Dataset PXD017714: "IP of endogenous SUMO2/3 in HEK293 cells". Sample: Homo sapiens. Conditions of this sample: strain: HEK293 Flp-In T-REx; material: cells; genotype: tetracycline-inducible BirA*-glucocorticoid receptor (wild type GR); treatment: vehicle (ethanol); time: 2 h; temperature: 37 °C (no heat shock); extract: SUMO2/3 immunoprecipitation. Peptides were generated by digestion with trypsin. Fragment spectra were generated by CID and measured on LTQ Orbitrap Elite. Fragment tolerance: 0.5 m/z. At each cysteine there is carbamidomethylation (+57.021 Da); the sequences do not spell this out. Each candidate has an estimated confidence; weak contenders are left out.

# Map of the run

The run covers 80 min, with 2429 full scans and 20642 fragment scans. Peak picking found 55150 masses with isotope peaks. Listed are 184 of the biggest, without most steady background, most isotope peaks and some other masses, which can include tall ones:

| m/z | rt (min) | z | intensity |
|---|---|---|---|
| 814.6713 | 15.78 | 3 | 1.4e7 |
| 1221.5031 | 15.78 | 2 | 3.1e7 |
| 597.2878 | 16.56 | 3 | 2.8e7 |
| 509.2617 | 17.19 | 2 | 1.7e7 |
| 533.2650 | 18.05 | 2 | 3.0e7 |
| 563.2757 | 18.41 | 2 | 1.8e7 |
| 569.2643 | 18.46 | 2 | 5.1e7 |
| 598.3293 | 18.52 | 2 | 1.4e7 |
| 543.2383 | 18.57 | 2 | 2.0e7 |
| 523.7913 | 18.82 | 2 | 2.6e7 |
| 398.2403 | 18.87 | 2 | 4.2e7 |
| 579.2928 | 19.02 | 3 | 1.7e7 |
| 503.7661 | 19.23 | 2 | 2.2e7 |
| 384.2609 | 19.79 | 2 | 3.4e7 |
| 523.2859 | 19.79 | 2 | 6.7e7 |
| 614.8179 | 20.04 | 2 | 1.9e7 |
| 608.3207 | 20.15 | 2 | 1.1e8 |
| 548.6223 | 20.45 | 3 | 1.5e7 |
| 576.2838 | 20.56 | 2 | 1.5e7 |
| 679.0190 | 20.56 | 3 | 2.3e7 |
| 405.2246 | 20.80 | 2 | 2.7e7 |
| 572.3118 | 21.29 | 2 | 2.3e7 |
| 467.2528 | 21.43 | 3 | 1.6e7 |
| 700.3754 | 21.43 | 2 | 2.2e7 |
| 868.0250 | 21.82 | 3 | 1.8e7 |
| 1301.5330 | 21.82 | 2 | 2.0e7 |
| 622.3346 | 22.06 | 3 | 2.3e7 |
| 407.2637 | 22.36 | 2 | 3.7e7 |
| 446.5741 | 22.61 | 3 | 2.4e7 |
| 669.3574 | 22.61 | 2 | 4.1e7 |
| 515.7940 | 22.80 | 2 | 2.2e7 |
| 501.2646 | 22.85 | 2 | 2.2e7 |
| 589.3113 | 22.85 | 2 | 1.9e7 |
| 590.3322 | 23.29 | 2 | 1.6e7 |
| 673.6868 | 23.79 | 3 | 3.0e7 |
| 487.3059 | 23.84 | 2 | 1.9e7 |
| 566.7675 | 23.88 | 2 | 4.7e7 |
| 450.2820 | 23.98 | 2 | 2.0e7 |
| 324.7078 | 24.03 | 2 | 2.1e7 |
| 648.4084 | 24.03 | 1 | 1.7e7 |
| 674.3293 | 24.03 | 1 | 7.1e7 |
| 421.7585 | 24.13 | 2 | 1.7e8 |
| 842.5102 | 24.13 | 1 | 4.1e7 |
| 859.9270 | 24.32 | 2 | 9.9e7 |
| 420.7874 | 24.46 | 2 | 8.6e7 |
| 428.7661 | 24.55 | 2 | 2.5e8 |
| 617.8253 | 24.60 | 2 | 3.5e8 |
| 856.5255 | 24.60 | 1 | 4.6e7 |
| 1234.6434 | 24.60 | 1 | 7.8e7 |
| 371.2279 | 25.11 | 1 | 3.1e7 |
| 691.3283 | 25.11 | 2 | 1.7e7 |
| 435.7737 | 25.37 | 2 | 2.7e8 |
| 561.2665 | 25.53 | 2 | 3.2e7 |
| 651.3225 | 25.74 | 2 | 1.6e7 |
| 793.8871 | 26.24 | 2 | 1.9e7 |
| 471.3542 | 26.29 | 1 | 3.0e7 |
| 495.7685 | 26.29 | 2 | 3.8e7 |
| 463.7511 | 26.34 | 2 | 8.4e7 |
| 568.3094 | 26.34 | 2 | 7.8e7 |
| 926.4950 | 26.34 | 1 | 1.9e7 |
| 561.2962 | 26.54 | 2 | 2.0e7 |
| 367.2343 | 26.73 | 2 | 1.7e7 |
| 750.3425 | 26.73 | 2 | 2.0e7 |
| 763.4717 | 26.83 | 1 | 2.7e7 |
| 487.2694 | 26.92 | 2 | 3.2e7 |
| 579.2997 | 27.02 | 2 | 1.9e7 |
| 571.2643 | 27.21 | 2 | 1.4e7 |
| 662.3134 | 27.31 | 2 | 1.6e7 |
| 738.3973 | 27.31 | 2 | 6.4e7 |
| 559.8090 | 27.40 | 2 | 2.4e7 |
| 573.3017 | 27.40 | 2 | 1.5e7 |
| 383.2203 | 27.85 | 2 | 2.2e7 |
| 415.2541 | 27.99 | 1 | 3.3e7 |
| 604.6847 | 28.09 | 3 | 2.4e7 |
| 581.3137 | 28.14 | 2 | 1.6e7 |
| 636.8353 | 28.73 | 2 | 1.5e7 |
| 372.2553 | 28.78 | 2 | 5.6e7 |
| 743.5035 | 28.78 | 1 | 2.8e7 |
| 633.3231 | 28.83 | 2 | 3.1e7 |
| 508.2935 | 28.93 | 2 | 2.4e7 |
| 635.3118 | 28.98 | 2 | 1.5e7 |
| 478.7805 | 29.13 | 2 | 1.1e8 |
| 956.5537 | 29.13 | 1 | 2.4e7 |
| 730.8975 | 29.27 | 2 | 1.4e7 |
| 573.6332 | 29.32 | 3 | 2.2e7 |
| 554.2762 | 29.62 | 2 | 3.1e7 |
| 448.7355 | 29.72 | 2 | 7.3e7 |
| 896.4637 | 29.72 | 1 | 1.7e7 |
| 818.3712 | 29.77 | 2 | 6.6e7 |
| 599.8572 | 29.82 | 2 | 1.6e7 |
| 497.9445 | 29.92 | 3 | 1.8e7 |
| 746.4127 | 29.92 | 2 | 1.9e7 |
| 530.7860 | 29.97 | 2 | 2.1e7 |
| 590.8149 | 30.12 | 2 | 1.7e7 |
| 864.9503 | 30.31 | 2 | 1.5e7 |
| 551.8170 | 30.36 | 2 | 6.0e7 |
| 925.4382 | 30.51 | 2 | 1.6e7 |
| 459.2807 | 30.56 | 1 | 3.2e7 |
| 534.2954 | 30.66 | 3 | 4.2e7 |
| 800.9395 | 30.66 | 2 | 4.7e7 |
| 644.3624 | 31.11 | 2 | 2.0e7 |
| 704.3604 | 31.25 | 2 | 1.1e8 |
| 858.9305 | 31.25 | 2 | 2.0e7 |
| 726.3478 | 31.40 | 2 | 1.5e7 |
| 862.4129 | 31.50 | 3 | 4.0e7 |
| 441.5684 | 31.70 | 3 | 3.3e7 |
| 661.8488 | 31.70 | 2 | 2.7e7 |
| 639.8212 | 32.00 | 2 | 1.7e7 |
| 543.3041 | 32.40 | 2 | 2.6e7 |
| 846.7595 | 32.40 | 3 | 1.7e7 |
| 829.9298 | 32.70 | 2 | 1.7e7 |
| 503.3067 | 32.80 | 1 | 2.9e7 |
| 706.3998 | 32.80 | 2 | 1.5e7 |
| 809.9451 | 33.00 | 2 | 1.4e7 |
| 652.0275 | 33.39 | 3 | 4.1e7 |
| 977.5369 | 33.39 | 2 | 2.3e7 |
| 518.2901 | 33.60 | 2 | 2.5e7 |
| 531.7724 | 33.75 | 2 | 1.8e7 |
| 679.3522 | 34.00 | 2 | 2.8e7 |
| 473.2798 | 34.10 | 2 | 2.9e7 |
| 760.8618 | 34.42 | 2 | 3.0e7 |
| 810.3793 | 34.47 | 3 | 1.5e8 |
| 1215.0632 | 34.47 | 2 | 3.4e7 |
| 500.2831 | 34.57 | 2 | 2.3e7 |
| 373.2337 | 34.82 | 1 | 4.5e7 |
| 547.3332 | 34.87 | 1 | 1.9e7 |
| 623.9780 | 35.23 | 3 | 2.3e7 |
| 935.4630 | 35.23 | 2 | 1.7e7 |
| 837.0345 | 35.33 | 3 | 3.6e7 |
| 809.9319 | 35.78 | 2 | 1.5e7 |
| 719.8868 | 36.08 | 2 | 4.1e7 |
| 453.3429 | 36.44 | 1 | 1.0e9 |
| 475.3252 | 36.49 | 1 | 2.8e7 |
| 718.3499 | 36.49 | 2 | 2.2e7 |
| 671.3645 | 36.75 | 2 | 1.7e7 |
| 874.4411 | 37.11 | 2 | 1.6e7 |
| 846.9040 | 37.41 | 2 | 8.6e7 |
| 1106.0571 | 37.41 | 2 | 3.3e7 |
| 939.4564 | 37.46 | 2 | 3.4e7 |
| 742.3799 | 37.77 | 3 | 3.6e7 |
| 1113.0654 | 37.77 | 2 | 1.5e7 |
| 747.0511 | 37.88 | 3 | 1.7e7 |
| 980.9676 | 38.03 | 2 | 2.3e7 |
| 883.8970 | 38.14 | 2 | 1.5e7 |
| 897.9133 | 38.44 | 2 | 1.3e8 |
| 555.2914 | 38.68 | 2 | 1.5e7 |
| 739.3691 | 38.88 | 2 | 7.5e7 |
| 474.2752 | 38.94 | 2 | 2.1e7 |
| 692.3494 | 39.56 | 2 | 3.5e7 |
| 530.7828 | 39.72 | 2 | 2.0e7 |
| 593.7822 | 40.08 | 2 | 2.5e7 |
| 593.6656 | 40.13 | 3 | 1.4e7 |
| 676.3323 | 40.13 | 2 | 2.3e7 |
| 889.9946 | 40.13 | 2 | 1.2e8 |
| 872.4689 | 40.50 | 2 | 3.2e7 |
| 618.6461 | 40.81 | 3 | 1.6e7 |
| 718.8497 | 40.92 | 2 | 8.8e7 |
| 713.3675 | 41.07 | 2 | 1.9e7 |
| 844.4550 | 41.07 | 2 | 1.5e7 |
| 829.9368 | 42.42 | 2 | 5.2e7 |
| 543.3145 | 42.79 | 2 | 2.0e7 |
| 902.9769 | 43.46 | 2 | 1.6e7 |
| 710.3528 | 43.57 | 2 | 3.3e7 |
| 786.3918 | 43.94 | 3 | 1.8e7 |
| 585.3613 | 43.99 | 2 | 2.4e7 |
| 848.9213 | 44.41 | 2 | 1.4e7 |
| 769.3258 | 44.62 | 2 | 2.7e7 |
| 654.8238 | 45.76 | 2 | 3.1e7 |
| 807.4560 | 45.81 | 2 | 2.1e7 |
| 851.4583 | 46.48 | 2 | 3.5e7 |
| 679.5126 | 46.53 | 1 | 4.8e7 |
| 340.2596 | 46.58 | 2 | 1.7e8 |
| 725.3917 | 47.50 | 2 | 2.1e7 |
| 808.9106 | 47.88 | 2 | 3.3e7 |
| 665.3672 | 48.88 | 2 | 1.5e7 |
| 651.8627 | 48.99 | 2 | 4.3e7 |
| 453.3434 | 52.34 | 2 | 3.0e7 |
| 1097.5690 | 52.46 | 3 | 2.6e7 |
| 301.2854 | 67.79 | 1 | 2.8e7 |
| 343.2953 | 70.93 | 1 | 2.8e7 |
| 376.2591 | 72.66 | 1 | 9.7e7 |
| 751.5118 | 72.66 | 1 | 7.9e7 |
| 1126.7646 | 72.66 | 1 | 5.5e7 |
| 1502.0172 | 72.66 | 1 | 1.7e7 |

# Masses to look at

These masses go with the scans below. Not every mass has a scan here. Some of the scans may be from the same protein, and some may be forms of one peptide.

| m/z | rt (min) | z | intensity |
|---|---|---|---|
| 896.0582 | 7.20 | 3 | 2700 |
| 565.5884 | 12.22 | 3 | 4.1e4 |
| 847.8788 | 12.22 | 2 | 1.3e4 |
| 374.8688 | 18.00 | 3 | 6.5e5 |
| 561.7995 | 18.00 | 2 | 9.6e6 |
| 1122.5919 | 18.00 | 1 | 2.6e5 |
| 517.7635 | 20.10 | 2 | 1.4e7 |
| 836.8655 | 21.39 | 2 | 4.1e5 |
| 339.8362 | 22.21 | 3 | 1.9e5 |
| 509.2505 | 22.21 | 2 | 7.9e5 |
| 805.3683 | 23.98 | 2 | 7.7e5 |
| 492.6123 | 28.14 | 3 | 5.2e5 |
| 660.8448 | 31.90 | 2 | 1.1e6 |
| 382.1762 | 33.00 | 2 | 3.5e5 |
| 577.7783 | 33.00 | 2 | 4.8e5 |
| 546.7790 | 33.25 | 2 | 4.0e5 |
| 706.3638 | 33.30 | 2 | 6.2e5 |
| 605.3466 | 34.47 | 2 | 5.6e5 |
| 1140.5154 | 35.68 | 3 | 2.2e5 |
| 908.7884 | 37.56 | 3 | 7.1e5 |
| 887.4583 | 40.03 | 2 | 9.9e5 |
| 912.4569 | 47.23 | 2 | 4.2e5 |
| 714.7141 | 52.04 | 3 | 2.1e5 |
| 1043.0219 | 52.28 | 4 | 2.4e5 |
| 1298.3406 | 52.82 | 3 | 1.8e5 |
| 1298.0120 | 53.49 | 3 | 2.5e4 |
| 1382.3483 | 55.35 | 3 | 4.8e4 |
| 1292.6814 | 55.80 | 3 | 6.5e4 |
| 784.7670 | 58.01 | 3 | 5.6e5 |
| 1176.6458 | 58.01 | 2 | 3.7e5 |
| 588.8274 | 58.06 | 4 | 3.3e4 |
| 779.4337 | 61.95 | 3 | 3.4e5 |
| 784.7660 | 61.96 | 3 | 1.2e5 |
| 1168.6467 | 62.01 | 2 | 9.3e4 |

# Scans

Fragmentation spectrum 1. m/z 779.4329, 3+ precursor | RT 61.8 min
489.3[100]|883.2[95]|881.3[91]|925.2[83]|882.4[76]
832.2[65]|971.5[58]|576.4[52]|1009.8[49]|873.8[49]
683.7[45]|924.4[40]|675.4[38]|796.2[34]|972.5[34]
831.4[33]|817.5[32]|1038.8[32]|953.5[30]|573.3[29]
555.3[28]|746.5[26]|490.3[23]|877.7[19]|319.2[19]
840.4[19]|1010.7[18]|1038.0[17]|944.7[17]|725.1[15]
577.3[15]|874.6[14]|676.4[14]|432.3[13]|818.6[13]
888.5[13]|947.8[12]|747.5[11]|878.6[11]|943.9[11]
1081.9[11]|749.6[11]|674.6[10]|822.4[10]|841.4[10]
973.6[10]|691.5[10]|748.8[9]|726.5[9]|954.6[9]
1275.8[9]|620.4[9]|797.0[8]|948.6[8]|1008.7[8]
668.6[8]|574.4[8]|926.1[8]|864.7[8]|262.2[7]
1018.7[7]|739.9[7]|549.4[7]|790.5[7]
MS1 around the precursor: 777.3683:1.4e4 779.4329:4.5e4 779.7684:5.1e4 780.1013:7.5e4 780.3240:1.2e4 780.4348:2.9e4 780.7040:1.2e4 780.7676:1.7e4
Explained peaks:
262.2 → y2
319.2 → y3
432.3 → y4
489.3 → y5
576.4 → y6
675.4 → y7
746.5 → y8
817.5 → y9
888.5 → y10
683.7 → y15++
748.8 → y16++
573.3 → b6
840.4 → b9
971.5 → b10
668.6 → b14++
725.1 → b15++
796.2 → b17++
831.4 → b18++
881.3 → b19++
924.4 → b20++
1009.8 → b22++
1038.0 → b23++
1081.9 → b24++
739.9 → y16-H2O++
555.3 → b6-H2O
822.4 → b9-H2O or b18-H2O++
953.5 → b10-H2O or b21++
490.3 → y5 isotope
577.3 → y6 isotope
676.4 → y7 isotope
747.5 → y8 isotope
818.6 → y9 isotope
841.4 → b9 isotope
972.5 → b10 isotope
Peptide candidates:
1) ALLGSMPGLMPPGLLAAAVSGLGSR, 0.99
Source protein: Interferon regulatory factor 2-binding protein 1 (IRF2BP1, Q8IU81)

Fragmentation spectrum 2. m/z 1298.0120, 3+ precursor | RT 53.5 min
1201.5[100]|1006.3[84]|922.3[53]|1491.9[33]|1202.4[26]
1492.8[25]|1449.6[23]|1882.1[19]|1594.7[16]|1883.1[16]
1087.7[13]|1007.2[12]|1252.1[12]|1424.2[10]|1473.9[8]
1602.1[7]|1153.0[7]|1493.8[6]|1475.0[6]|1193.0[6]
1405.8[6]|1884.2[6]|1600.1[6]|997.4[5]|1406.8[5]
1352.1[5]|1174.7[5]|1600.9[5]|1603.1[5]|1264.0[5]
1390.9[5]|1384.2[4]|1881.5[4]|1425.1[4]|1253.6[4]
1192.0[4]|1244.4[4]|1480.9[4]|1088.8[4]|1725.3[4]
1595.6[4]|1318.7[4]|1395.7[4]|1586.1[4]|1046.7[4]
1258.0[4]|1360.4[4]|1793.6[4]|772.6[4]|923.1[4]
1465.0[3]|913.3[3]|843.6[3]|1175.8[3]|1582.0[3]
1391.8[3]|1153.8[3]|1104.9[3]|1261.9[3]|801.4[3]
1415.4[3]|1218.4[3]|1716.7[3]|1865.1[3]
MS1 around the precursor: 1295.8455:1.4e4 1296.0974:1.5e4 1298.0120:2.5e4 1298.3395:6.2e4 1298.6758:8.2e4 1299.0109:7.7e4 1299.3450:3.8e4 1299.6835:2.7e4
Explained peaks:
772.6 → y7
843.6 → y8
1087.7 → y10
1174.7 → y11
1318.7 → y13
1405.8 → y14
1602.1 → y16
922.3 → y19++
1006.3 → y21++
1153.0 → y24++
1201.5 → y25++
1252.1 → y26++
1352.1 → y28++
1424.2 → y30++
1594.7 → y33++
1046.7 → b9
1390.9 → b13
1491.9 → b14
1882.1 → b18
1244.4 → b25++
1473.9 → b14-H2O
1088.8 → y10 isotope
1175.8 → y11 isotope
1391.8 → b13 isotope
1406.8 → y14 isotope
1475.0 → b14-H2O isotope
1492.8 → b14 isotope
1603.1 → y16 isotope
1883.1 → b18 isotope
Peptide candidates:
1) YLM[Oxidation]LPAPMLGSAETPPPVPAPGSPVSGSSPFATQVGVIR, 0.60
2) YLMLPAPM[Oxidation]LGSAETPPPVPAPGSPVSGSSPFATQVGVIR, 0.30
Source protein: Transcription intermediary factor 1-alpha (TRIM24, O15164)

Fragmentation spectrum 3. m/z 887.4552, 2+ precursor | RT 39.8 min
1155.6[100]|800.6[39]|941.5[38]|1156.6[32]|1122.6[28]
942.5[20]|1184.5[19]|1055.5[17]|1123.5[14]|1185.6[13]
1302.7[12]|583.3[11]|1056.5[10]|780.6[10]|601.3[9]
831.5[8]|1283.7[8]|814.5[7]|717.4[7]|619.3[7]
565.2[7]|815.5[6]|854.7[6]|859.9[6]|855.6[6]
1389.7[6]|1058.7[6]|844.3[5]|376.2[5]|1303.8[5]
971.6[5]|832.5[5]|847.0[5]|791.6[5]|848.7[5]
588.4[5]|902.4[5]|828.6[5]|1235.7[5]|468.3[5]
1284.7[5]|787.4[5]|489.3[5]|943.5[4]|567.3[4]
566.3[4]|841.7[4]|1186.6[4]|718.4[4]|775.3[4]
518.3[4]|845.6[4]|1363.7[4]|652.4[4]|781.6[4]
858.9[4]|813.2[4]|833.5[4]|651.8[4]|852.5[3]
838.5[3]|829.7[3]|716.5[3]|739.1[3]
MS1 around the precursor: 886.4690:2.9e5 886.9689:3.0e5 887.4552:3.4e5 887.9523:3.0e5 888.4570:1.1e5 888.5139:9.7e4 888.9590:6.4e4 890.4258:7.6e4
Explained peaks:
518.3 → y4
775.3 → y6
1058.7 → y9
1155.6 → y10
1302.7 → y11
1389.7 → y12
800.6 → y14++
619.3 → b6
716.5 → b7
902.4 → b9
601.3 → b6-H2O
1156.6 → y10 isotope
1303.8 → y11 isotope
Peptide candidates:
1) SSPLSFPSVPQEETLR, 0.99
Source protein: Zinc finger protein 777 (ZNF777, Q9ULD5)

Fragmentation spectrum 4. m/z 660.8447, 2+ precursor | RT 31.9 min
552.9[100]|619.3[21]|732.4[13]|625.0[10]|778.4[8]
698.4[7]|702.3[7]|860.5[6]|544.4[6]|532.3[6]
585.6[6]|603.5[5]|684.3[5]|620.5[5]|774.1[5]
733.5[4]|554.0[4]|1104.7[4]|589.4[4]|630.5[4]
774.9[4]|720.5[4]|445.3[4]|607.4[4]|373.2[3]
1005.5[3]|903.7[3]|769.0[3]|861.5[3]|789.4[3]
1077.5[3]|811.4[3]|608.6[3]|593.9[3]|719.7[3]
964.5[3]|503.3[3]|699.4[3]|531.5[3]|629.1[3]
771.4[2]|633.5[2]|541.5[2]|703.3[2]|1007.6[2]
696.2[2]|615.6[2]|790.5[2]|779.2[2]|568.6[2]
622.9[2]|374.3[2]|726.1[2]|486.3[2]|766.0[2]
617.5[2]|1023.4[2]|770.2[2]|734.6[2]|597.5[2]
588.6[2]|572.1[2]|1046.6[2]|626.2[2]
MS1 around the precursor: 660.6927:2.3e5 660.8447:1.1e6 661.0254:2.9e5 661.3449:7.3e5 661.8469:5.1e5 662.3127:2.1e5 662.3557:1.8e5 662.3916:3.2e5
Explained peaks:
445.3 → y4
532.3 → y5
619.3 → y6
732.4 → y7
860.5 → y8
1007.6 → y9
1104.7 → y10
552.9 → y10++
589.4 → b5
702.3 → b6
789.4 → b7
1046.6 → b10
684.3 → b6-H2O
771.4 → b7-H2O
620.5 → y6 isotope
703.3 → b6 isotope
733.5 → y7 isotope
861.5 → y8 isotope
Peptide candidates:
1) DTPFQISSAVQK, 0.99
Source protein: Zinc finger protein 777 (ZNF777, Q9ULD5)

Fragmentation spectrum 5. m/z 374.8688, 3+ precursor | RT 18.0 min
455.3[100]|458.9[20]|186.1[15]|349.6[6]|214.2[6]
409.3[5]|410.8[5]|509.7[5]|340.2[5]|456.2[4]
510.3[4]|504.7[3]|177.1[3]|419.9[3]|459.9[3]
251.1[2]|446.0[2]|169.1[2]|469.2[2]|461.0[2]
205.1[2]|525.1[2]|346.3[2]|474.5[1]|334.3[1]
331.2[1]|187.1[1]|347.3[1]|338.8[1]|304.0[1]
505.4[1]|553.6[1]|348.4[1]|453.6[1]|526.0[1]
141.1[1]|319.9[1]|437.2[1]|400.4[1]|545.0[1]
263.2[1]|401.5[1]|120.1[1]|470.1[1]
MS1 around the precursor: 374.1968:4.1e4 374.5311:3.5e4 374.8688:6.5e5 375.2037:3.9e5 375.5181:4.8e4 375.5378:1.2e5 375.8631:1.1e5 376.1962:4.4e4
Explained peaks:
419.9 → y8++
455.3 → y9++
504.7 → y10++
214.2 → b2
186.1 → a2
Peptide candidates:
1) NVAEALGHSPK, 0.98
Source protein: Interferon regulatory factor 2-binding protein 1 (IRF2BP1, Q8IU81)

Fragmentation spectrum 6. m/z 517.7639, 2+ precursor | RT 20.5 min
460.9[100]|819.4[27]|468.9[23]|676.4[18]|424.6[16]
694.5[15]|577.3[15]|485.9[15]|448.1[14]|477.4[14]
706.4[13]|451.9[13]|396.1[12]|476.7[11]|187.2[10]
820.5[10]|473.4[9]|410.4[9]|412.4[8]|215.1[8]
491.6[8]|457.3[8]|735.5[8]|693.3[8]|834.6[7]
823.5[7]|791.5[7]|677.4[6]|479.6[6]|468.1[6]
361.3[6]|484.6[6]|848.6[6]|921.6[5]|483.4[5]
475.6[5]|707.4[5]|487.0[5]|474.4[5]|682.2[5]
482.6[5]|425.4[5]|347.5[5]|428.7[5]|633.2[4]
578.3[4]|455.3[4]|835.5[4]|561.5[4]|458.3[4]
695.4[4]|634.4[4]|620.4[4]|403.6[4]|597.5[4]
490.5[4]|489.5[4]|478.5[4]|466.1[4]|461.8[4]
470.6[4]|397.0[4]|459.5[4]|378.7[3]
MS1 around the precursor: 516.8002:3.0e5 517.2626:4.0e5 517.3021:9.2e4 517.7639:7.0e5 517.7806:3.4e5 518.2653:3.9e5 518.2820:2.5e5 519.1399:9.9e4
Explained peaks:
361.3 → y3
448.1 → y4
561.5 → y5
676.4 → y6
823.5 → y7
412.4 → y7++
460.9 → y8++
451.9 → y8-H2O++
677.4 → y6 isotope
Peptide candidates:
1) NPM[Oxidation]DLSTIK, 0.99
Source protein: Transcription intermediary factor 1-alpha (TRIM24, O15164) (or a close relative)

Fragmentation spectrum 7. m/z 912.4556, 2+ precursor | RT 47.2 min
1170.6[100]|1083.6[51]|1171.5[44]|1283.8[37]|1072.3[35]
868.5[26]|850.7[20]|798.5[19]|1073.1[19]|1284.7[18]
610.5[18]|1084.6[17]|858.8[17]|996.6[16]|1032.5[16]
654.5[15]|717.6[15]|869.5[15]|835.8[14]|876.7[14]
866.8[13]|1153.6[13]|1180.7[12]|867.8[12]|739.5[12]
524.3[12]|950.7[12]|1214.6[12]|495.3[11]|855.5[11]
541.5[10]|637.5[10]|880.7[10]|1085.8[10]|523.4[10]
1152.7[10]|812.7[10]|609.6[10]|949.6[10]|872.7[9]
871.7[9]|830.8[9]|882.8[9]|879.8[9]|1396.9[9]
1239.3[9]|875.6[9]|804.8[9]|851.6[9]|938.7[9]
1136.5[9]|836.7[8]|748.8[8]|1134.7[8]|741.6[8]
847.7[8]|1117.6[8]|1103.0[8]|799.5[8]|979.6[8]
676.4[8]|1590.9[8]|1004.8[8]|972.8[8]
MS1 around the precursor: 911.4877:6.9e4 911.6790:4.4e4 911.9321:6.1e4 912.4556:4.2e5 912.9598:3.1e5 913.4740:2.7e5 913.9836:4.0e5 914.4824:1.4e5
Explained peaks:
495.3 → y4
610.5 → y5
739.5 → y6
868.5 → y7
996.6 → y8
1083.6 → y9
1170.6 → y10
1283.8 → y11
1396.9 → y12
812.7 → y14++
541.5 → b5
654.5 → b6
741.6 → b7
1214.6 → b11
1590.9 → b14
979.6 → y8-NH3
1153.6 → y10-NH3
523.4 → b5-H2O
524.3 → b5-NH3
637.5 → b6-NH3
938.7 → b9-H2O
869.5 → y7 isotope
1084.6 → y9 isotope
1171.5 → y10 isotope
1284.7 → y11 isotope
Peptide candidates:
1) SLLNLLSSQEEDFNSK, 0.99
Source protein: Fanconi anemia group I protein (FANCI, Q9NVI1)

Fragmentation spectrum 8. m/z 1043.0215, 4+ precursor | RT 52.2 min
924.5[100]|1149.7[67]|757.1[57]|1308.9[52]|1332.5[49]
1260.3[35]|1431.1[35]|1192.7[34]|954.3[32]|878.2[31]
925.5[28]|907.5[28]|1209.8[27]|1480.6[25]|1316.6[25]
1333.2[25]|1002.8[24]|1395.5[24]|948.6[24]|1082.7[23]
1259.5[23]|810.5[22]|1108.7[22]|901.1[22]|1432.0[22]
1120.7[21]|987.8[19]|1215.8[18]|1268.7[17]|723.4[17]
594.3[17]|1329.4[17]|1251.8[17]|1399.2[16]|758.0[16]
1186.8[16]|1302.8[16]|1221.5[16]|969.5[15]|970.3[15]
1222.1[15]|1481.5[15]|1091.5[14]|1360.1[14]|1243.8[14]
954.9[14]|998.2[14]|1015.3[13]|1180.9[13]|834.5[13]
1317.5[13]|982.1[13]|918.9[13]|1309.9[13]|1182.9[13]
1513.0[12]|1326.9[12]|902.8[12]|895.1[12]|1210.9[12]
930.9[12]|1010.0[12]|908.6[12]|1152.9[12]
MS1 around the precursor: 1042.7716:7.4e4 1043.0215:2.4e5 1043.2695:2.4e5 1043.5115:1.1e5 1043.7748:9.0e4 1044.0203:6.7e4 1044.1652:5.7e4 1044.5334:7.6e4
Explained peaks:
594.3 → y5
723.4 → y6
810.5 → y7
924.5 → y8
1108.7 → y10
1209.8 → y11
1308.9 → y12
1251.8 → b12
757.1 → b14++
878.2 → b24+++
1395.5 → b26++
1431.1 → b27++
954.3 → b27+++
1480.6 → b28++
1149.7 → b33+++
907.5 → y8-NH3
1192.7 → b34+++ or y11-NH3
908.6 → y8-NH3 isotope
925.5 → y8 isotope
1210.9 → y11 isotope
1309.9 → y12 isotope
Peptide candidates:
1) AALPSHVVTM[Oxidation]LDNFPTNLHPMSQLSAAVTALNSESNFAR selected as M+1, 0.40
2) AALPSHVVTM[Oxidation]LDNFPTN[Deamidated]LHPMSQLSAAVTALNSESNFAR, 0.25
3) AALPSHVVTM[Oxidation]LDNFPTNLHPMSQ[Deamidated]LSAAVTALNSESNFAR, 0.10
4) AALPSHVVTM[Oxidation]LDN[Deamidated]FPTNLHPMSQLSAAVTALNSESNFAR, 0.10
Source protein: Citrate synthase, mitochondrial (CS, O75390)

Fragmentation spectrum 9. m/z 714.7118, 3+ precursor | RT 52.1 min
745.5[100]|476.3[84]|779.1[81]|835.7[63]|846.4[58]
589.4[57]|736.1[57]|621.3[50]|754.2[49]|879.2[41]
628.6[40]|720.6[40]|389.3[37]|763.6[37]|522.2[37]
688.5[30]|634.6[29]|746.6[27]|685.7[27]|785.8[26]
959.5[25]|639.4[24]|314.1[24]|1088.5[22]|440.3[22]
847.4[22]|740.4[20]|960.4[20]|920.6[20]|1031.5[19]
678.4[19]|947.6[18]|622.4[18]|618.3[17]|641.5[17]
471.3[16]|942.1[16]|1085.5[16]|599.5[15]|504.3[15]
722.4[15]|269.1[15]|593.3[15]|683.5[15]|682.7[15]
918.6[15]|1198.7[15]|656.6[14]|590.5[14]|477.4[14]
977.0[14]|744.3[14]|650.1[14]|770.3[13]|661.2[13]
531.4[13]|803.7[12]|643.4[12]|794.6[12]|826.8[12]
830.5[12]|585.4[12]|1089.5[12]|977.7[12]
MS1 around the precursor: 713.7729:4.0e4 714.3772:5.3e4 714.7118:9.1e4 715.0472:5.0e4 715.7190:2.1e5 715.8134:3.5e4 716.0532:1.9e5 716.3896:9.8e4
Explained peaks: no ion series assigned
Peptide candidates: no peptide assigned

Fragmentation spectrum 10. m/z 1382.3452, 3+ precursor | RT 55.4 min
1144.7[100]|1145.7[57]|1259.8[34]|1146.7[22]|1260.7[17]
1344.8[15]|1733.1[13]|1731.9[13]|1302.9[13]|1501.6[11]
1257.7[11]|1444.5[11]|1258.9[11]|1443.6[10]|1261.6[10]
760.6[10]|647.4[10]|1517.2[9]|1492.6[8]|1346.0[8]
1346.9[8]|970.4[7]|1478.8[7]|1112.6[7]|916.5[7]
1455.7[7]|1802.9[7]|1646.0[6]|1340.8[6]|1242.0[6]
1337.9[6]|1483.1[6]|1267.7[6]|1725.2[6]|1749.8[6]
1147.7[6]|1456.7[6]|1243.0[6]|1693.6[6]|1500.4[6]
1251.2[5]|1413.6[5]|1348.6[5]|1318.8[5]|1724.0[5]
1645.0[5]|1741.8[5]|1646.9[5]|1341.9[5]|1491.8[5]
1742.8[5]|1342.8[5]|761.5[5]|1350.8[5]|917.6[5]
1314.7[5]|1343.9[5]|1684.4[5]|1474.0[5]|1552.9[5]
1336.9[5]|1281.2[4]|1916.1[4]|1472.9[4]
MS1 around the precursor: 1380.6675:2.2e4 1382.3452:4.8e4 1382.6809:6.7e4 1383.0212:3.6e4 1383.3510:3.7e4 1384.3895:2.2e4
Explained peaks: no ion series assigned
Peptide candidates: unassigned

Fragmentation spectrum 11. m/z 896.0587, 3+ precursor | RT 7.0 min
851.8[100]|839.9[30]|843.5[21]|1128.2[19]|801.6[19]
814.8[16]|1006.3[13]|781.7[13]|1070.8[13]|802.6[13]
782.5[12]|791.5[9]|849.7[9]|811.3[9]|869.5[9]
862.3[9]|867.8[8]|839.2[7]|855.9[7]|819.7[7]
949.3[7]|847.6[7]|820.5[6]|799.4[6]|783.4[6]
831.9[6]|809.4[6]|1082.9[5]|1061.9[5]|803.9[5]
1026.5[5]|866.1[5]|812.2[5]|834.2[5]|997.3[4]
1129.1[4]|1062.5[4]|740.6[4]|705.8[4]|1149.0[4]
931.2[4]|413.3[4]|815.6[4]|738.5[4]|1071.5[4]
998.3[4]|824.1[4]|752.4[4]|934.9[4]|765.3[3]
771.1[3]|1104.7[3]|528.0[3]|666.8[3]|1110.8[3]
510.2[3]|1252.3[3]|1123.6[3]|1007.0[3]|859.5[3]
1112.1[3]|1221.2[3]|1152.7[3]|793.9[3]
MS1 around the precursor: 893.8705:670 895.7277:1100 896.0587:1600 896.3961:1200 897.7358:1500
Explained peaks:
791.5 → y15++
1006.3 → y19++
1070.8 → y20++
1128.2 → y21++
1221.2 → y23++
811.3 → y16-H2O++ or y16-NH3++
814.8 → y23+++ or y7
Peptide candidates:
1) EDGEDENEEGTASEHGGQNKEPAKK selected as M+1, 0.95
Source protein: Fanconi anemia group I protein (FANCI, Q9NVI1)

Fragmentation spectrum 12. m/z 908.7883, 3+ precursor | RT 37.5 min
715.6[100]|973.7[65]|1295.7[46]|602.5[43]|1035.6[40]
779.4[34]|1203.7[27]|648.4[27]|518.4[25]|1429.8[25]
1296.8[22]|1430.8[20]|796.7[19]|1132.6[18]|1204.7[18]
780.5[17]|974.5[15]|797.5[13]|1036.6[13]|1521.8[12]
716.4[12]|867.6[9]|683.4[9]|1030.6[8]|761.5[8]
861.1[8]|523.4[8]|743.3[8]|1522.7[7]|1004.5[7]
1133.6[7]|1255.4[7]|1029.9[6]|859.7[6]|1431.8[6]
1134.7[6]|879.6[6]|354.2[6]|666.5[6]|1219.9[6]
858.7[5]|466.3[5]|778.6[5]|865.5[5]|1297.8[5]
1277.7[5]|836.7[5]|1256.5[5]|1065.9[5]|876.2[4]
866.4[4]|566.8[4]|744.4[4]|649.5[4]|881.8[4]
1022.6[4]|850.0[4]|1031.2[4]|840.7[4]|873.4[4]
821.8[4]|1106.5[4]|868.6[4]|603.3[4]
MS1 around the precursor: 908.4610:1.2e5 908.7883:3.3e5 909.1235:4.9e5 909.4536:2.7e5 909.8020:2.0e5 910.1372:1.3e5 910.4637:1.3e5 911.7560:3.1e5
Explained peaks:
523.4 → y5
683.4 → y6
867.6 → y8
1035.6 → y10
518.4 → y10++
1106.5 → y11
1203.7 → y12
602.5 → y12++
1429.8 → y14
715.6 → y14++
796.7 → y15++
861.1 → y16++
973.7 → y18++
1065.9 → y20++
666.5 → b7
779.4 → b8
1004.5 → b10
1132.6 → b11
1295.7 → b12
1521.8 → b14
648.4 → b7-H2O
1277.7 → b12-H2O
761.5 → b14++ or b8-H2O
649.5 → b7-H2O isotope
780.5 → b8 isotope
868.6 → y8 isotope
1036.6 → y10 isotope
1133.6 → b11 isotope
1204.7 → y12 isotope
1296.8 → b12 isotope
1430.8 → y14 isotope
1522.7 → b14 isotope
Peptide candidates:
1) EPAPAEALPQQYPEPAPAALCGPPPR, 0.99
Source protein: Interferon regulatory factor 2-binding protein 1 (IRF2BP1, Q8IU81)

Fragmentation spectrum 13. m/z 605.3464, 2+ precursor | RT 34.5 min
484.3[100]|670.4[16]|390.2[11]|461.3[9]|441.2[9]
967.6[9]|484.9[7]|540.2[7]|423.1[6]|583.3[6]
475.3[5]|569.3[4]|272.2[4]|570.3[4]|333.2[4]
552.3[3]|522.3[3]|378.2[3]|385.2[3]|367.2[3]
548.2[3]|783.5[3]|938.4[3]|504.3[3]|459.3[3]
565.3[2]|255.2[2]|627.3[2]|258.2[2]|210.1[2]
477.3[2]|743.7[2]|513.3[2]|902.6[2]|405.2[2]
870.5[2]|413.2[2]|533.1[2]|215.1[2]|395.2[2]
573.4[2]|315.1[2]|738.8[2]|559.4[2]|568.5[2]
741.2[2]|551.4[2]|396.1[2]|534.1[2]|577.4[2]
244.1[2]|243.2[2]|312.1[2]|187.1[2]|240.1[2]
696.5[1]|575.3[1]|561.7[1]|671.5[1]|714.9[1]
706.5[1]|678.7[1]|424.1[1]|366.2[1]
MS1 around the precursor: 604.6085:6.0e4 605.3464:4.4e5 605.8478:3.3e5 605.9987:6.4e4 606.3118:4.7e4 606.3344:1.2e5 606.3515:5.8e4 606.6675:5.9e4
Explained peaks:
272.2 → y2
385.2 → y3
583.3 → y5
670.4 → y6
783.5 → y7
967.6 → y9
484.3 → y9++
540.2 → b5
627.3 → b6
938.4 → b9
255.2 → y2-NH3
367.2 → y3-H2O
565.3 → y5-H2O
522.3 → b5-H2O
671.5 → y6 isotope
Peptide candidates:
1) EIPSLSPTIPR, 0.99
Source protein: Zinc finger protein 777 (ZNF777, Q9ULD5)

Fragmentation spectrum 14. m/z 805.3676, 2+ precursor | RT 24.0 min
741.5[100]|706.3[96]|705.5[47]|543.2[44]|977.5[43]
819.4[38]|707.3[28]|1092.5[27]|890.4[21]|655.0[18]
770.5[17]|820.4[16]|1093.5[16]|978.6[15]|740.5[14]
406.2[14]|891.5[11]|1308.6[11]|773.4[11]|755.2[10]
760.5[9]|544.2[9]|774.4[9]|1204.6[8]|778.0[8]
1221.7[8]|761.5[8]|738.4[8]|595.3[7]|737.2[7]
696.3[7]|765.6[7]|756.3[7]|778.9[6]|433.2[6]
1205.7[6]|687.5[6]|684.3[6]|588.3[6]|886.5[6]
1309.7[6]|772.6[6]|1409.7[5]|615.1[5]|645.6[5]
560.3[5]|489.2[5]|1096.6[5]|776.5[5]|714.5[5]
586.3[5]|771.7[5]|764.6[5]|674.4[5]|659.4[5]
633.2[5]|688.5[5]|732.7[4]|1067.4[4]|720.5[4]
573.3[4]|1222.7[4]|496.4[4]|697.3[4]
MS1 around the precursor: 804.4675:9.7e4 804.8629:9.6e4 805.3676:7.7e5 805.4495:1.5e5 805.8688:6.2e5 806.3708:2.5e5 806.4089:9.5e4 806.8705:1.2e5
Explained peaks:
406.2 → y3
543.2 → y4
706.3 → y5
819.4 → y6
890.4 → y7
977.5 → y8
489.2 → y8++
1092.5 → y9
1221.7 → y10
1308.6 → y11
655.0 → y11++
1409.7 → y12
705.5 → y12++
633.2 → b6
1067.4 → b10
1204.6 → b11
773.4 → b8-H2O
886.5 → b9-H2O
544.2 → y4 isotope
707.3 → y5 isotope
820.4 → y6 isotope
891.5 → y7 isotope
978.6 → y8 isotope
1093.5 → y9 isotope
1205.7 → b11 isotope
1222.7 → y10 isotope
1309.7 → y11 isotope
Peptide candidates:
1) SLTSEDSAIYHCAR, 0.99

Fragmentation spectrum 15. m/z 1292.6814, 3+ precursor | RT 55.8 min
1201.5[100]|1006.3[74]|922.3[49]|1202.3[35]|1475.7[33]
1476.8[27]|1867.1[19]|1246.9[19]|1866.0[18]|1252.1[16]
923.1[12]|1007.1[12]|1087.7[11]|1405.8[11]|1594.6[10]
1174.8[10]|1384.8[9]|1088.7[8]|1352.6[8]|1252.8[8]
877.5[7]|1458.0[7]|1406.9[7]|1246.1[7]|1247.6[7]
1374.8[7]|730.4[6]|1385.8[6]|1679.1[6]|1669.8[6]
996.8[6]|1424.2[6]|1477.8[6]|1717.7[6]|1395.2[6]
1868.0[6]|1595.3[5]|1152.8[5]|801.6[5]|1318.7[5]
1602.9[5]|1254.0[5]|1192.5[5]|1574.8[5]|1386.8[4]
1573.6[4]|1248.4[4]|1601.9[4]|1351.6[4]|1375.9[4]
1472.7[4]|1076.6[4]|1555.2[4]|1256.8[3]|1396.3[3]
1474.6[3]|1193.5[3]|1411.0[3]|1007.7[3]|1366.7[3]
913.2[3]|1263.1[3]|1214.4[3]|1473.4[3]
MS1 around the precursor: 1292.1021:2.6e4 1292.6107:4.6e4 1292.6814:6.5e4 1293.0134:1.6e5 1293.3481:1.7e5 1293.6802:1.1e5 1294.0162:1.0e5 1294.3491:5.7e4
Explained peaks:
1174.8 → y11
1318.7 → y13
1405.8 → y14
1601.9 → y16
801.6 → y16++
922.3 → y19++
1006.3 → y21++
1152.8 → y24++
1201.5 → y25++
1252.1 → y26++
1594.6 → y33++
1374.8 → b13
1475.7 → b14
1669.8 → b16
1866.0 → b18
1087.7 → y10 or b10
1375.9 → b13 isotope
1406.9 → y14 isotope
1476.8 → b14 isotope
1602.9 → y16 isotope
1867.1 → b18 isotope
Peptide candidates:
1) YLMLPAPMLGSAETPPPVPAPGSPVSGSSPFATQVGVIR, 0.90
Source protein: Transcription intermediary factor 1-alpha (TRIM24, O15164)

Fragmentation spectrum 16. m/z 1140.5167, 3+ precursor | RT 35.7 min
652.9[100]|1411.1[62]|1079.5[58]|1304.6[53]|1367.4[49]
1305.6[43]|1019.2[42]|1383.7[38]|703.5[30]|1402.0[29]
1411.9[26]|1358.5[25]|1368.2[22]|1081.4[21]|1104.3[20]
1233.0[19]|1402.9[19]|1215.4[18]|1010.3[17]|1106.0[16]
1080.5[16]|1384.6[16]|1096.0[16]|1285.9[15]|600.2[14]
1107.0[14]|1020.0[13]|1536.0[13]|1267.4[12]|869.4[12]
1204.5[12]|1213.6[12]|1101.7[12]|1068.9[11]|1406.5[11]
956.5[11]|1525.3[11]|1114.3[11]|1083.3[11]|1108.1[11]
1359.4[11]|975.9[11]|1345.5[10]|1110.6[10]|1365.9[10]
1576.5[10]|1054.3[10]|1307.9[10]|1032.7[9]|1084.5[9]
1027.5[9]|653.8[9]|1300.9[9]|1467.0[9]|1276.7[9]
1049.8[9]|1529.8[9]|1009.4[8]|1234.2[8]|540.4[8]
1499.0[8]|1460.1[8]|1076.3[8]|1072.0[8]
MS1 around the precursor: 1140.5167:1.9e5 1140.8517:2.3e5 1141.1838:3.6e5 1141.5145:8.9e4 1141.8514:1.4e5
Explained peaks:
869.4 → y6
1079.5 → y8
540.4 → y8++
1304.6 → y11
652.9 → y11++
703.5 → y12++
975.9 → y20++
1019.2 → y21++
1068.9 → y22++
1104.3 → y23++
1204.5 → y25++
1233.0 → y26++
1367.4 → y29++
1411.1 → y30++
1460.1 → y31++
600.2 → b6
956.5 → b10
1084.5 → b12
1213.6 → b13
1383.7 → b15
1080.5 → y8 isotope
1305.6 → y11 isotope
1384.6 → b15 isotope
Peptide candidates:
1) NGEAEVSPTAGAEAVSGGGSGTGATPGAPLCCTLCR, 0.90
Source protein: Interferon regulatory factor 2-binding protein 1 (IRF2BP1, Q8IU81)

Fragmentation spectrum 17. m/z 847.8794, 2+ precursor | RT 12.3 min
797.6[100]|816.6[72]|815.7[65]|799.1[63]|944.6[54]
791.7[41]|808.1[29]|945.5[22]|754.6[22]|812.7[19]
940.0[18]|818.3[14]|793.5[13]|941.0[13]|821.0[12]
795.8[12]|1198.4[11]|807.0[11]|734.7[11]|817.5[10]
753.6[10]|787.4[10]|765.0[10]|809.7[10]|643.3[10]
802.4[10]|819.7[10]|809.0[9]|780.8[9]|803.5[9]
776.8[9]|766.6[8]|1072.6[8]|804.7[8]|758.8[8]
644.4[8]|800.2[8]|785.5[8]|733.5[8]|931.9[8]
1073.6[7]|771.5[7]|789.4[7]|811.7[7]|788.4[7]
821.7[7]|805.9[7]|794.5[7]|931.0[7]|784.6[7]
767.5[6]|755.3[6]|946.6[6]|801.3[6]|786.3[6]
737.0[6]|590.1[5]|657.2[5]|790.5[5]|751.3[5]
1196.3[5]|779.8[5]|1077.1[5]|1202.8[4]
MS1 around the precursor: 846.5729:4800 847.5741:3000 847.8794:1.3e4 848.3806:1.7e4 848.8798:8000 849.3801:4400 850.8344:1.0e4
Explained peaks:
590.1 → y5
944.6 → y8
1072.6 → y9
819.7 → y13++
751.3 → b6
945.5 → y8 isotope
Peptide candidates:
1) GCM[Oxidation]EEKPQEVQTSR, 0.90
Source protein: NAD-dependent protein deacetylase sirtuin-1 (SIRT1, Q96EB6)

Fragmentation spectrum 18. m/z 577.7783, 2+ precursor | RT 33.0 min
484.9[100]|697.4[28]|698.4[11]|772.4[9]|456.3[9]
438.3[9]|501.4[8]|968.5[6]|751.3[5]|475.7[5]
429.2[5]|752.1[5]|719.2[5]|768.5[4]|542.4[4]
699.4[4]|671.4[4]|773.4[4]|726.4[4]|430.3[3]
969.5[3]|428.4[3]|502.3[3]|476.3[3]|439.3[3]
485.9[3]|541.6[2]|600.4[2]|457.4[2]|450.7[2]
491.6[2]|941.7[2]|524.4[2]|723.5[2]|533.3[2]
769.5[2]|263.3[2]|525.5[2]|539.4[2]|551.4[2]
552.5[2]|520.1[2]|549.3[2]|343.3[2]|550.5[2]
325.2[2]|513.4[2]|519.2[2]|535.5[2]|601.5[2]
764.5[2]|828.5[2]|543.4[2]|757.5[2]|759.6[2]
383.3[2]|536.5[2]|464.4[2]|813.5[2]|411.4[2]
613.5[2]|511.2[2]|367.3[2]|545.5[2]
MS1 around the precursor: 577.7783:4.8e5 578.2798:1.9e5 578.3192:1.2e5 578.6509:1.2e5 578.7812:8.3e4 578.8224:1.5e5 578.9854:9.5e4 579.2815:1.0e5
Explained peaks:
429.2 → y3
542.4 → y4
671.4 → y5
772.4 → y6
968.5 → y8
484.9 → y8++
726.4 → b7
456.3 → a5
543.4 → y4 isotope
773.4 → y6 isotope
969.5 → y8 isotope
Peptide candidates:
1) GEPVTELSWH, 0.99
Source protein: STAGA complex 65 subunit gamma (SUPT7L, O94864)

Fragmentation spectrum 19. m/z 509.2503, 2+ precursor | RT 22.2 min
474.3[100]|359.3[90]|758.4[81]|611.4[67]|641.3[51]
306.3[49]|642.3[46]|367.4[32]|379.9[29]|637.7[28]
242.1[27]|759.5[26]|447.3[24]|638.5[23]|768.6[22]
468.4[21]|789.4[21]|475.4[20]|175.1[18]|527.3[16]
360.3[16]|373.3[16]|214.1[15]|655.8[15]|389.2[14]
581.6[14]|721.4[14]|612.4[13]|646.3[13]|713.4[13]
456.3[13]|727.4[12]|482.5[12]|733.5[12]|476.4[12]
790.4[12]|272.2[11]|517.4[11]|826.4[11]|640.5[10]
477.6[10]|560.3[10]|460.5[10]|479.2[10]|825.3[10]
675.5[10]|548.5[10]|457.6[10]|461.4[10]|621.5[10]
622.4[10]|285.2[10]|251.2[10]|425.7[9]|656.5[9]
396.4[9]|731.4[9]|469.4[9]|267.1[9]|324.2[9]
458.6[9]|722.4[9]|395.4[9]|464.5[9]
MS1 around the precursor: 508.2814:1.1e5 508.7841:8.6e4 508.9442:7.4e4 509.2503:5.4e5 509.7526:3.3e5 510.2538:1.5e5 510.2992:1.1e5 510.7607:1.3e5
Explained peaks:
175.1 → y1
359.3 → y3
474.3 → y4
611.4 → y5
306.3 → y5++
758.4 → y6
379.9 → y6++
456.3 → y4-H2O
242.1 → b2-H2O
389.2 → b3-H2O
527.3 → b4-NH3
641.3 → b5-H2O
826.4 → b7-NH3
360.3 → y3 isotope
475.4 → y4 isotope
612.4 → y5 isotope
759.5 → y6 isotope
Peptide candidates:
1) QMFHDALR, 0.98
Source protein: Interferon regulatory factor 2-binding protein 1 (IRF2BP1, Q8IU81)

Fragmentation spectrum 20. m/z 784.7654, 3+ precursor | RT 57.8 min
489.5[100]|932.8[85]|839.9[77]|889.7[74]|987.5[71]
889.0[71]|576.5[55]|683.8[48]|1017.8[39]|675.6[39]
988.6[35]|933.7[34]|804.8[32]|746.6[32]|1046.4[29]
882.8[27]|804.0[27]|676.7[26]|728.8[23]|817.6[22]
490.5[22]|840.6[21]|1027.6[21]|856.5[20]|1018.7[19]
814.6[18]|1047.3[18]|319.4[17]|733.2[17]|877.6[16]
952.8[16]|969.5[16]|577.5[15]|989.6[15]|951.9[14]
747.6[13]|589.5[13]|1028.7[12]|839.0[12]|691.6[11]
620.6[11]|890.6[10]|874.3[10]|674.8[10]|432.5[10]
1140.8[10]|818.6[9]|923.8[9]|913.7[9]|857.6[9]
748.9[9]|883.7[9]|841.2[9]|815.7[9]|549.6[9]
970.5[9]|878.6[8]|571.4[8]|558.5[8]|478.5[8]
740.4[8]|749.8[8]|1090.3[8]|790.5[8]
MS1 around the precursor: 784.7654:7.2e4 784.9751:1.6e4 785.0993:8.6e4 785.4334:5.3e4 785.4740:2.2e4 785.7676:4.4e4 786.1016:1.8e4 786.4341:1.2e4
Compared with scan 1, the neutral mass is about 16.00 Da heavier. Shared peaks include scan 1's y4, y5, y6, y7, y8, y9, y15++ and y16++. Shifted by that mass, divided by the ion's charge: scan 1's b6 to 589.5, b9 to 856.5, b10 to 987.5, b15++ to 733.2, b17++ to 804.0.
Explained peaks:
319.4 → y3
432.5 → y4
489.5 → y5
576.5 → y6
675.6 → y7
746.6 → y8
817.6 → y9
683.8 → y15++
748.9 → y16++
882.8 → y19++
589.5 → b6
856.5 → b9
987.5 → b10
733.2 → b15++
804.0 → b17++
839.9 → b18++
932.8 → b20++
1017.8 → b22++
1046.4 → b23++
571.4 → b6-H2O
923.8 → b20-H2O++
889.0 → b19++ or y10
490.5 → y5 isotope
577.5 → y6 isotope
747.6 → y8 isotope
818.6 → y9 isotope
857.6 → b9 isotope
988.6 → b10 isotope
Peptide candidates:
1) ALLGSM[Oxidation]PGLMPPGLLAAAVSGLGSR, 0.98
Source protein: Interferon regulatory factor 2-binding protein 1 (IRF2BP1, Q8IU81)

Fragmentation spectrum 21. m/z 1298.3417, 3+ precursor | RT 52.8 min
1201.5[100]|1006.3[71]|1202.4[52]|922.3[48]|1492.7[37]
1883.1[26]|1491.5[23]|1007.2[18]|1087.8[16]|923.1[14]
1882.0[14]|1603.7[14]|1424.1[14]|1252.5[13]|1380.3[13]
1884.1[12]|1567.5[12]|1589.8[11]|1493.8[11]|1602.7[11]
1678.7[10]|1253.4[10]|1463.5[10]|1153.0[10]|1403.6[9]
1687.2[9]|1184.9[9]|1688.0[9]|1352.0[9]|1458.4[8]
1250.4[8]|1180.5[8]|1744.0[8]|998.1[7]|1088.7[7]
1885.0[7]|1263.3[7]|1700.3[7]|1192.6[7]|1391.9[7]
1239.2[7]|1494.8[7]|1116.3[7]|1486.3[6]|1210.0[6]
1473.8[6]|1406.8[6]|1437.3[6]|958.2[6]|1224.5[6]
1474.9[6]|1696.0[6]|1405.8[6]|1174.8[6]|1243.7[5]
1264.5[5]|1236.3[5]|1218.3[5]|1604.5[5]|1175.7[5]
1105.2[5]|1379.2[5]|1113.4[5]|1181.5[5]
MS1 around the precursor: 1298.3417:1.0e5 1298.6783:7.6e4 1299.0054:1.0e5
Explained peaks:
1087.8 → y10
1174.8 → y11
1405.8 → y14
922.3 → y19++
1006.3 → y21++
1153.0 → y24++
1201.5 → y25++
1352.0 → y28++
1424.1 → y30++
1491.5 → b14
1882.0 → b18
1403.6 → b29++
1473.8 → b14-H2O
1602.7 → y33++ or b33-H2O++
1088.7 → y10 isotope
1175.7 → y11 isotope
1406.8 → y14 isotope
1474.9 → b14-H2O isotope
Peptide candidates:
1) YLMLPAPM[Oxidation]LGSAETPPPVPAPGSPVSGSSPFATQVGVIR selected as M+1, 0.30
2) YLM[Oxidation]LPAPMLGSAETPPPVPAPGSPVSGSSPFATQVGVIR selected as M+1, 0.25
3) YLM[Oxidation]LPAPMLGSAETPPPVPAPGSPVSGSSPFATQ[Deamidated]VGVIR, 0.20
Source protein: Transcription intermediary factor 1-alpha (TRIM24, O15164), if the peptide is right

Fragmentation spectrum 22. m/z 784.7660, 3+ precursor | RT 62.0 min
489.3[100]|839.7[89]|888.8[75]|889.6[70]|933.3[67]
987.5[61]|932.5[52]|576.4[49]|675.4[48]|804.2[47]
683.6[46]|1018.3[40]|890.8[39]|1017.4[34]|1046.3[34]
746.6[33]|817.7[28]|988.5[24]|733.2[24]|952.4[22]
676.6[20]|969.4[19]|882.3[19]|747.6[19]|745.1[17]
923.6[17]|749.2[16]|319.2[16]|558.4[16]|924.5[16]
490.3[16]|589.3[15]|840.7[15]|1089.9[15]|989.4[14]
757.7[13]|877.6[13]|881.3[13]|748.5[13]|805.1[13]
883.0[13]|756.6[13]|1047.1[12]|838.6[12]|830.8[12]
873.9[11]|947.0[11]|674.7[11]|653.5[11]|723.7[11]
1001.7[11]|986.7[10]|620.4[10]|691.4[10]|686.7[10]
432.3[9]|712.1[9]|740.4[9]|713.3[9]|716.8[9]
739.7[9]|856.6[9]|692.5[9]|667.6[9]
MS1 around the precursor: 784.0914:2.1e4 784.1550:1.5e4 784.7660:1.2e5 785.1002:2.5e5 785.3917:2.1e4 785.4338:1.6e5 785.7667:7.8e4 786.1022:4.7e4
The same precursor as scan 20, but 4 min later. Recurring here: scan 20's y3, y4, y5, y6, y7, y8, y15++ and y16++.
Explained peaks:
319.2 → y3
432.3 → y4
489.3 → y5
576.4 → y6
675.4 → y7
746.6 → y8
1001.7 → y11
683.6 → y15++
749.2 → y16++
589.3 → b6
856.6 → b9
987.5 → b10
733.2 → b15++
804.2 → b17++
839.7 → b18++
888.8 → b19++
932.5 → b20++
1017.4 → b22++
1046.3 → b23++
1089.9 → b24++
667.6 → b14-H2O++
490.3 → y5 isotope
747.6 → y8 isotope
988.5 → b10 isotope
Peptide candidates:
1) ALLGSM[Oxidation]PGLMPPGLLAAAVSGLGSR, 0.90
2) ALLGSMPGLM[Oxidation]PPGLLAAAVSGLGSR, 0.10
Source protein: Interferon regulatory factor 2-binding protein 1 (IRF2BP1, Q8IU81)

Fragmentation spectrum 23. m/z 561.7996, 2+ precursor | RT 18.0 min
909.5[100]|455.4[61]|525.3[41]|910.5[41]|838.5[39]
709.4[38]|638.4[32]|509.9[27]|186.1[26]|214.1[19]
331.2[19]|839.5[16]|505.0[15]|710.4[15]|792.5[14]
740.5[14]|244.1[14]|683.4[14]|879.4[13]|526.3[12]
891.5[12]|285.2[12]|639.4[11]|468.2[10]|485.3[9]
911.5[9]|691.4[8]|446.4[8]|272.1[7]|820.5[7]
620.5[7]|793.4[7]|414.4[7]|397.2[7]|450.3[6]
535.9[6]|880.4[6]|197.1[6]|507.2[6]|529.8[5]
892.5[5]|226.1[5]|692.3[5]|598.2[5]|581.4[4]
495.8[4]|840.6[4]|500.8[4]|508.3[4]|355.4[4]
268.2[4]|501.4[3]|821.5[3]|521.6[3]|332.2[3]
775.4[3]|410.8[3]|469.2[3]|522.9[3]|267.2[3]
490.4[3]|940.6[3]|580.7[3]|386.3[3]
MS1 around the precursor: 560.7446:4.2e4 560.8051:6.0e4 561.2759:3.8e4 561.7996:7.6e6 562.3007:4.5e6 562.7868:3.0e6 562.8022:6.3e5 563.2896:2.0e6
Same neutral mass as scan 5, in a different charge state and at about the same time. Shared peaks include scan 5's b2, y9++ and y10++.
Explained peaks:
244.1 → y2
331.2 → y3
468.2 → y4
525.3 → y5
638.4 → y6
709.4 → y7
838.5 → y8
909.5 → y9
455.4 → y9++
505.0 → y10++
214.1 → b2
285.2 → b3
485.3 → b5
598.2 → b6
792.5 → b8
879.4 → b9
450.3 → y4-H2O
507.2 → y5-H2O
691.4 → y7-H2O
820.5 → y8-H2O
891.5 → y9-H2O
197.1 → b2-NH3
267.2 → b3-H2O
268.2 → b3-NH3
397.2 → b4-NH3
775.4 → b8-NH3
186.1 → a2
386.3 → a4
469.2 → y4 isotope
526.3 → y5 isotope
639.4 → y6 isotope
710.4 → y7 isotope
793.4 → b8 isotope
839.5 → y8 isotope
880.4 → b9 isotope
910.5 → y9 isotope
Peptide candidates:
1) NVAEALGHSPK, 0.99
Source protein: Interferon regulatory factor 2-binding protein 1 (IRF2BP1, Q8IU81)

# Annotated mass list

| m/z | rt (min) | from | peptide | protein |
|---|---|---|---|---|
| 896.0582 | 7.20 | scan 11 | EDGEDENEEGTASEHGGQNKEPAKK selected as M+1 | FANCI |
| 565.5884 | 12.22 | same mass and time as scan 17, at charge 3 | GCM[Oxidation]EEKPQEVQTSR | SIRT1 |
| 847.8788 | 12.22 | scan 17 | GCM[Oxidation]EEKPQEVQTSR | SIRT1 |
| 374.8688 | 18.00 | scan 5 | NVAEALGHSPK | IRF2BP1 |
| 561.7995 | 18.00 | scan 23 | NVAEALGHSPK | IRF2BP1 |
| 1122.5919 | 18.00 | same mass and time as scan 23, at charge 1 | NVAEALGHSPK | IRF2BP1 |
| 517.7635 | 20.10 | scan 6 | NPM[Oxidation]DLSTIK | TRIM24 (or a close relative) |
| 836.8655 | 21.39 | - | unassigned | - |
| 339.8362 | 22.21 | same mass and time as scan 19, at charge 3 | QMFHDALR | IRF2BP1 |
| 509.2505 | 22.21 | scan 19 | QMFHDALR | IRF2BP1 |
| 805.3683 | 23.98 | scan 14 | SLTSEDSAIYHCAR | - |
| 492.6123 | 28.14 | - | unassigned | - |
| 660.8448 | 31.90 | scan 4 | DTPFQISSAVQK | ZNF777 |
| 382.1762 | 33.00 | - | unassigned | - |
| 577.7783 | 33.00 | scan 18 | GEPVTELSWH | SUPT7L |
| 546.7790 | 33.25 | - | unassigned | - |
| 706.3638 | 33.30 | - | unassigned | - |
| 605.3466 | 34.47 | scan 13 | EIPSLSPTIPR | ZNF777 |
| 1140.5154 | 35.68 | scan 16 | NGEAEVSPTAGAEAVSGGGSGTGATPGAPLCCTLCR | IRF2BP1 |
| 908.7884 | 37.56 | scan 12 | EPAPAEALPQQYPEPAPAALCGPPPR | IRF2BP1 |
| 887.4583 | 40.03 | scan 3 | SSPLSFPSVPQEETLR | ZNF777 |
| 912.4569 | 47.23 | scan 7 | SLLNLLSSQEEDFNSK | FANCI |
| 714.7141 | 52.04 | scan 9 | unassigned | - |
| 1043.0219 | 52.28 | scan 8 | AALPSHVVTM[Oxidation]LDNFPTNLHPMSQLSAAVTALNSESNFAR selected as M+1 (modification uncertain) | CS |
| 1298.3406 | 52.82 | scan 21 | YLMLPAPM[Oxidation]LGSAETPPPVPAPGSPVSGSSPFATQVGVIR selected as M+1 (only a guess) | TRIM24, if the peptide is right |
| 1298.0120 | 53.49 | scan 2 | YLM[Oxidation]LPAPMLGSAETPPPVPAPGSPVSGSSPFATQVGVIR (site uncertain) | TRIM24 |
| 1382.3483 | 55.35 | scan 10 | unassigned | - |
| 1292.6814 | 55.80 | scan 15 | YLMLPAPMLGSAETPPPVPAPGSPVSGSSPFATQVGVIR | TRIM24 |
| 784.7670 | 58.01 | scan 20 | ALLGSM[Oxidation]PGLMPPGLLAAAVSGLGSR | IRF2BP1 |
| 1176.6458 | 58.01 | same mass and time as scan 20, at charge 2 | ALLGSM[Oxidation]PGLMPPGLLAAAVSGLGSR | IRF2BP1 |
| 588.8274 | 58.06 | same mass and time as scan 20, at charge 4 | ALLGSM[Oxidation]PGLMPPGLLAAAVSGLGSR | IRF2BP1 |
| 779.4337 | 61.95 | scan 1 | ALLGSMPGLMPPGLLAAAVSGLGSR | IRF2BP1 |
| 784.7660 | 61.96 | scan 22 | ALLGSM[Oxidation]PGLMPPGLLAAAVSGLGSR (site uncertain) | IRF2BP1 |
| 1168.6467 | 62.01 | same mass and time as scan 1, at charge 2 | ALLGSMPGLMPPGLLAAAVSGLGSR | IRF2BP1 |

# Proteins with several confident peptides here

- Scans 1, 5, 12, 16, 19, 20, 22 and 23: 5 peptides of Interferon regulatory factor 2-binding protein 1 (IRF2BP1, Q8IU81). These scans cover residues 153-177, 295-302, 343-368, 428-438 and 472-507 of its 584 residues.
- Scans 2, 6 and 15: 2 peptides of Transcription intermediary factor 1-alpha (TRIM24, O15164). These scans cover residues 88-126 and 941-949 of its 1050 residues. 1 of the peptides could also come from a close relative. Scan 21 may belong here too.
- Scans 3, 4 and 13: 3 peptides of Zinc finger protein 777 (ZNF777, Q9ULD5). These scans cover residues 6-21, 42-52 and 163-174 of its 831 residues.
- Scans 7 and 11: 2 peptides of Fanconi anemia group I protein (FANCI, Q9NVI1). These scans cover residues 965-980 and 1300-1324 of its 1328 residues.